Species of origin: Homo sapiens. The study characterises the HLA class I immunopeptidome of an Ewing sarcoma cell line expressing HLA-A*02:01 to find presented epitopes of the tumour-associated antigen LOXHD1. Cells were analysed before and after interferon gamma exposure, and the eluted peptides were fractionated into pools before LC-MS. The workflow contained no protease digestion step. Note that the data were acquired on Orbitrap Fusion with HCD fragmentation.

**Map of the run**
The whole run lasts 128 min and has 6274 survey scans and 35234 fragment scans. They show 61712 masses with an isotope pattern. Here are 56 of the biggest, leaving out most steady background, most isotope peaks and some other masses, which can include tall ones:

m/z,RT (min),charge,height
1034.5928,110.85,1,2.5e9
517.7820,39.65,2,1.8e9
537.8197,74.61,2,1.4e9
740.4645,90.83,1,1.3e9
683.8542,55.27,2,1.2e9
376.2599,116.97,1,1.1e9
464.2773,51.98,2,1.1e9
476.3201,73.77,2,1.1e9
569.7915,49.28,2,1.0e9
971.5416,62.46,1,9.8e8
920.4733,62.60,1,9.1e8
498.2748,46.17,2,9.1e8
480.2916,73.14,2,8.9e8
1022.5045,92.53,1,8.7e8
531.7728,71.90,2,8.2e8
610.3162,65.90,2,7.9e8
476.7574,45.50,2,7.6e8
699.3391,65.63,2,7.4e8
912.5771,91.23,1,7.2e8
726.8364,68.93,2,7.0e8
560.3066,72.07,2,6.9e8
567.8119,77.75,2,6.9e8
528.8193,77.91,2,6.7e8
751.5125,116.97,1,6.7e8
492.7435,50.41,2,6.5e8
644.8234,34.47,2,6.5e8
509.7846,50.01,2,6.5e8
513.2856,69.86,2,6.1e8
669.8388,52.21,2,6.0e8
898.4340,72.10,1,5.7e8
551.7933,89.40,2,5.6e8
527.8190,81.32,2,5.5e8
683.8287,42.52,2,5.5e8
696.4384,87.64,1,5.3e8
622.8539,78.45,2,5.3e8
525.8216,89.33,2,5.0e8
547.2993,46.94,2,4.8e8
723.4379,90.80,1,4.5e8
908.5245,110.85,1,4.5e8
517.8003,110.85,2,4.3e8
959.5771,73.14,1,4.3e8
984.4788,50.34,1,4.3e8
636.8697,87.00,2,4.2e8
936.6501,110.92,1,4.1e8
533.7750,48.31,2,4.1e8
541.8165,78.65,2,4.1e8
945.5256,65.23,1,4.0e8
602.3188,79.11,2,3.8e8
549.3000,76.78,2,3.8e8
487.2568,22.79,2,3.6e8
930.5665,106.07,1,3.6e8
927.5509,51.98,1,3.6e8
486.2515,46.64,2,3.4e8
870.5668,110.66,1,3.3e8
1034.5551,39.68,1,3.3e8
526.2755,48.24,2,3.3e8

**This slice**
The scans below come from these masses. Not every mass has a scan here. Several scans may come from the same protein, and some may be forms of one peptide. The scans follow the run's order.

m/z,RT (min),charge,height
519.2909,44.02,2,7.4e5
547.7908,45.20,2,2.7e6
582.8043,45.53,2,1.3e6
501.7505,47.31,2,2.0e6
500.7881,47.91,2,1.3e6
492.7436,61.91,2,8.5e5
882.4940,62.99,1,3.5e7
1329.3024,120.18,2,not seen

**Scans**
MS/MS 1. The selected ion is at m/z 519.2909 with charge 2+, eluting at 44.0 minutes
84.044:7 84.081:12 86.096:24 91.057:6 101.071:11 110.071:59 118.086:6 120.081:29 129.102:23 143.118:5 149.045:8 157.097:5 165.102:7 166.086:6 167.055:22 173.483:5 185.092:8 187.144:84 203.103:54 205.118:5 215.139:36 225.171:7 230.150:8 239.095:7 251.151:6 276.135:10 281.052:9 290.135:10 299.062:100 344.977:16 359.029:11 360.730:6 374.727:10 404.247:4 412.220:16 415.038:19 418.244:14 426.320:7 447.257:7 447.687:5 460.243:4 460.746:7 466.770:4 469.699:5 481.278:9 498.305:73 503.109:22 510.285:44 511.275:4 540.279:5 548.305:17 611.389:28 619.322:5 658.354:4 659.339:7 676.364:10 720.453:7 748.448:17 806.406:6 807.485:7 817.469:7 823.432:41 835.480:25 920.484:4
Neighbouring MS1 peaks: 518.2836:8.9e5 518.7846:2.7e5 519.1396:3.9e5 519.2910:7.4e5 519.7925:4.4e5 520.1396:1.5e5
Likeliest peptide: RLIDLHSPS
Conf.: good
From: Small ribosomal subunit protein uS10 (RPS20, P60866)
Fragment matches: 86.096 is immonium L/I | 110.071 is immonium H | 185.092 is y2-H2O | 203.103 is y2 | 290.135 is y3 | 374.727 is b6²⁺ | 418.244 is b7²⁺ | 466.770 is b8²⁺ | 481.278 is b4-NH3 | 498.305 is b4 | 510.285 is precursor-H2O²⁺ | 540.279 is y5 | 611.389 is b5 | 720.453 is a6 | 748.448 is b6 | 807.485 is a7 | 817.469 is b7-H2O | 835.480 is b7
Likely co-fragmented peptide: TLFQTKNSV/2 at m/z 519.29, with 118.086 is y1 | 205.118 is y2 | 215.139 is b2 | 447.257 is y4 | 548.305 is y5 | 676.364 is y6 | 823.432 is y7 | 920.484 is b8

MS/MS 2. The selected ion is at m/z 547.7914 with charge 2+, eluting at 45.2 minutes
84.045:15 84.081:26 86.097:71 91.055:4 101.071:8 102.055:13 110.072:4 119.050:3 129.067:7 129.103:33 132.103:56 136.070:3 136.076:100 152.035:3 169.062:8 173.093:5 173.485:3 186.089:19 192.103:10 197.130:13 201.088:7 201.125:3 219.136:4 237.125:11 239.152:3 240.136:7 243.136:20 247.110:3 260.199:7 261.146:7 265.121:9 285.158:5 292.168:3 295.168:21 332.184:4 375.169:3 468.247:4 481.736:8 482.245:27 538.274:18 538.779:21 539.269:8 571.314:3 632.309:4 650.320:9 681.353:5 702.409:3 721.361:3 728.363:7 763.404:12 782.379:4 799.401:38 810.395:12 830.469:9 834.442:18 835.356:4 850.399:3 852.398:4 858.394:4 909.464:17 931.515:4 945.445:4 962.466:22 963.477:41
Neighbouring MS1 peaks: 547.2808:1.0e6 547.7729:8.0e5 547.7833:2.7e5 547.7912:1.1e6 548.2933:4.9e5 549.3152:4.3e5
Likeliest peptide: YTQKEIAEI
Conf.: firm
From: Sterile alpha motif domain-containing protein 9-like (SAMD9L, Q8IVG5)
Fragment matches: 84.045 is immonium E-H2O | 84.081 is immonium K-NH3 | 86.097 is immonium L/I | 101.071 is immonium Q | 102.055 is immonium E | 132.103 is y1 | 136.076 is immonium Y | 173.093 is int. AE-CO | 201.088 is int. AE | 237.125 is a2 | 243.136 is y2-H2O | 247.110 is b2-H2O | 261.146 is y2 | 265.121 is b2 | 332.184 is y3 | 375.169 is b3-H2O | 482.245 is b8²⁺ | 632.309 is b5-H2O | 650.320 is b5 | 702.409 is y6 | 763.404 is b6 | 830.469 is y7 | 834.442 is b7 | 931.515 is y8 | 963.477 is b8

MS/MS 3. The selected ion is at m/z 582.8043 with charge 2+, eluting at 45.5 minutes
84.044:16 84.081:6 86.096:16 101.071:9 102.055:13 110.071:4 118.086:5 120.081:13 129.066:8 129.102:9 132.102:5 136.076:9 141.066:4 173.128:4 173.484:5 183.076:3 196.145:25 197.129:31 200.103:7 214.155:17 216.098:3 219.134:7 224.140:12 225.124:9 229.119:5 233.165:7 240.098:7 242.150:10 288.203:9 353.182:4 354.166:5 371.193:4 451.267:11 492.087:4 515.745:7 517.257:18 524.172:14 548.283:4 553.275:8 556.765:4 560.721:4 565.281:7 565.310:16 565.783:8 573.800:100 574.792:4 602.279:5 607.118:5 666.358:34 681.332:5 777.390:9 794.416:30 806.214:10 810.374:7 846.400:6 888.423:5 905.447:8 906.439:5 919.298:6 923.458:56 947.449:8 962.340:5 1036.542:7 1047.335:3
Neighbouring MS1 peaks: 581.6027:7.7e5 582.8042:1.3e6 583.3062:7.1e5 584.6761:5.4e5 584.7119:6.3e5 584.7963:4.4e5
Likeliest peptide: QLEQTNYRL
Conf.: firm
From: Myeloid differentiation primary response protein MyD88 (MYD88, Q99836)
Fragment matches: 84.044 is immonium E-H2O | 86.096 is immonium L/I | 101.071 is a1 | 102.055 is immonium E | 132.102 is y1 | 136.076 is immonium Y | 214.155 is a2 | 216.098 is int. TN | 224.140 is b2-H2O | 225.124 is b2-NH3 | 242.150 is b2 | 288.203 is y2 | 353.182 is b3-H2O | 354.166 is b3-NH3 | 371.193 is b3 | 451.267 is y3 | 517.257 is b8²⁺ | 548.283 is y4-NH3 | 565.310 is y4 | 573.800 is precursor-H2O²⁺ | 666.358 is y5 | 777.390 is y6-NH3 | 794.416 is y6 | 905.447 is y7-H2O | 906.439 is y7-NH3 | 923.458 is y7 | 1036.542 is y8

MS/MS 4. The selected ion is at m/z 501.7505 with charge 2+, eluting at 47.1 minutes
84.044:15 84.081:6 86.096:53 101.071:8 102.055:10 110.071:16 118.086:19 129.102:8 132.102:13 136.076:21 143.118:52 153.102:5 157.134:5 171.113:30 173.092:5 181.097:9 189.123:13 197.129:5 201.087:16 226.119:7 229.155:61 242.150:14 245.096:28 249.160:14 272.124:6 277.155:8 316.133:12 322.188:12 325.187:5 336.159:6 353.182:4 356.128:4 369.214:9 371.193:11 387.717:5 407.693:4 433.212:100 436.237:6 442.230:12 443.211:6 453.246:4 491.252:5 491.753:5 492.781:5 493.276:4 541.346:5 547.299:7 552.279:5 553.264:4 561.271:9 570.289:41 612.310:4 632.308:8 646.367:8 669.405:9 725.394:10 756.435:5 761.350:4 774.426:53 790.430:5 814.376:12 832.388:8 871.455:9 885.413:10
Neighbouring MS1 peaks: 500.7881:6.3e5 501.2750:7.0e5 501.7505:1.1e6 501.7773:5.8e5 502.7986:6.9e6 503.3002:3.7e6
Likeliest peptide: GLAEAQPM[+15.9949]AV
Conf.: firm
From: Protein PML (PML, P29590)
Fragment matches: 84.044 is immonium E-H2O | 86.096 is immonium L/I | 101.071 is immonium Q | 102.055 is immonium E | 118.086 is y1 | 143.118 is a2 | 153.102 is b2-H2O | 171.113 is b2 | 173.092 is int. AE-CO | 189.123 is y2 | 201.087 is int. AE | 226.119 is int. QP | 242.150 is b3 | 245.096 is int. PM[+15.9949] | 272.124 is int. AEA | 316.133 is int. PM[+15.9949]A | 336.159 is y3 | 353.182 is b4-H2O | 369.214 is y4-CH4SO | 371.193 is b4 | 433.212 is y4 | 442.230 is b5 | 552.279 is b6-H2O | 553.264 is b6-NH3 | 561.271 is y5 | 570.289 is b6 | 632.308 is y6 | 761.350 is y7 | 814.376 is b8 | 832.388 is y8 | 885.413 is b9

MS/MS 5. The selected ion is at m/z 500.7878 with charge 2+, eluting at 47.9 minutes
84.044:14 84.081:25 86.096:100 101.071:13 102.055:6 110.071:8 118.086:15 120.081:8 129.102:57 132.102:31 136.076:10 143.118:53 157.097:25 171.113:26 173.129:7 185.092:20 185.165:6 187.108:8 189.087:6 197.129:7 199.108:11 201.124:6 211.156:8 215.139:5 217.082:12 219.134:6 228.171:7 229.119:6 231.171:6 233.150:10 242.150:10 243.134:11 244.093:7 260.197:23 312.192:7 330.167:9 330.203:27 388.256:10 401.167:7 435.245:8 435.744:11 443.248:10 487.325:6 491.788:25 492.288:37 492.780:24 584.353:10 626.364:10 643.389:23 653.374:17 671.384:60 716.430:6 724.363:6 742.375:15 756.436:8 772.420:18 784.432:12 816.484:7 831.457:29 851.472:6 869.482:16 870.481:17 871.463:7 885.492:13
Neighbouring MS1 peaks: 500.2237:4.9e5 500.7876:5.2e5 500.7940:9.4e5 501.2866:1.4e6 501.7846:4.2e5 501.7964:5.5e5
Likeliest peptide: SPSEIVKQI
Conf.: good
Competing matches: GVGTKIDPTL (speculative)
From: Small ribosomal subunit protein uS10 (RPS20, P60866)
Fragment matches for the leading candidate: 84.044 is immonium E-H2O | 84.081 is immonium K-NH3 | 86.096 is immonium L/I | 101.071 is immonium Q | 102.055 is immonium E | 132.102 is y1 | 157.097 is a2 | 185.092 is b2 | 242.150 is y2-H2O | 243.134 is y2-NH3 | 330.167 is int. SEI | 388.256 is y3 | 401.167 is b4 | 435.245 is b8²⁺ | 487.325 is y4 | 491.788 is precursor-H2O²⁺ | 816.484 is y7 | 869.482 is b8 | 870.481 is b8 M+1

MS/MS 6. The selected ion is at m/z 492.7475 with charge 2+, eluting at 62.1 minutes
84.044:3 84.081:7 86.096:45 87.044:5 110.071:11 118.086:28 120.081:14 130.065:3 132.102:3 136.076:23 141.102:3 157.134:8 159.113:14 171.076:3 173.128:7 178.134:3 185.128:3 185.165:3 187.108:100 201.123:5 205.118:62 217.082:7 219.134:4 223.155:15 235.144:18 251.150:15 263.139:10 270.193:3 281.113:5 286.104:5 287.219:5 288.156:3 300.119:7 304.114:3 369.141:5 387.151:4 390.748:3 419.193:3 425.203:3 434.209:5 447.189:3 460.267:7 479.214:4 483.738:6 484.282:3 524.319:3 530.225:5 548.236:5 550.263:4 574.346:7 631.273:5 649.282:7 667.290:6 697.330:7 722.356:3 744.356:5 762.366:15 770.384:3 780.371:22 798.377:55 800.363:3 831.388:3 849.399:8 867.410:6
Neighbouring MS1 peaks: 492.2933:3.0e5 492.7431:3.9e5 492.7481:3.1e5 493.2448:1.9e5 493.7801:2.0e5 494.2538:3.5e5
Likeliest peptide: YVTDSTISV
Conf.: firm
From: Sterile alpha motif domain-containing protein 9-like (SAMD9L, Q8IVG5)
Fragment matches: 86.096 is immonium L/I | 118.086 is y1 | 136.076 is immonium Y | 173.128 is int. VT-CO | 187.108 is y2-H2O | 201.123 is int. VT | 205.118 is y2 | 217.082 is int. TD | 235.144 is a2 | 263.139 is b2 | 286.104 is int. TDS-H2O | 304.114 is int. TDS | 479.214 is b4 | 483.738 is precursor-H2O²⁺ | 548.236 is b5-H2O | 649.282 is b6-H2O | 667.290 is b6 | 722.356 is y7 | 762.366 is b7-H2O | 780.371 is b7 | 849.399 is b8-H2O | 867.410 is b8

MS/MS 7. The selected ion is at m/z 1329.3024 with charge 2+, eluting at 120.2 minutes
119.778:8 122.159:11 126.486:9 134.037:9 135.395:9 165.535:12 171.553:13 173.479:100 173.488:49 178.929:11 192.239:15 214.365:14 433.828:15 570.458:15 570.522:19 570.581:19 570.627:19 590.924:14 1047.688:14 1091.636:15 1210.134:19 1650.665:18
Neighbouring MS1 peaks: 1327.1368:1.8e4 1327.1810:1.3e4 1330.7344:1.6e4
Likeliest peptide: unidentified

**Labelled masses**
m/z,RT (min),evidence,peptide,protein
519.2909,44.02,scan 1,RLIDLHSPS,RPS20
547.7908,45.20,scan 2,YTQKEIAEI,SAMD9L
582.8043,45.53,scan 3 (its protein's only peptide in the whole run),QLEQTNYRL,MYD88 (rests on one peptide)
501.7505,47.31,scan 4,GLAEAQPM[+15.9949]AV,PML
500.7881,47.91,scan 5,SPSEIVKQI,RPS20
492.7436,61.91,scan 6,YVTDSTISV,SAMD9L
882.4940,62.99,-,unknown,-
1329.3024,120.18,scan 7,unknown,-

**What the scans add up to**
- Scans 1 and 5: 2 peptides of Small ribosomal subunit protein uS10 (RPS20, P60866). These scans cover residues 87-101 of its 119 residues.
- Scans 2 and 6: 2 peptides of Sterile alpha motif domain-containing protein 9-like (SAMD9L, Q8IVG5). These scans cover residues 931-939 and 1282-1290 of its 1584 residues.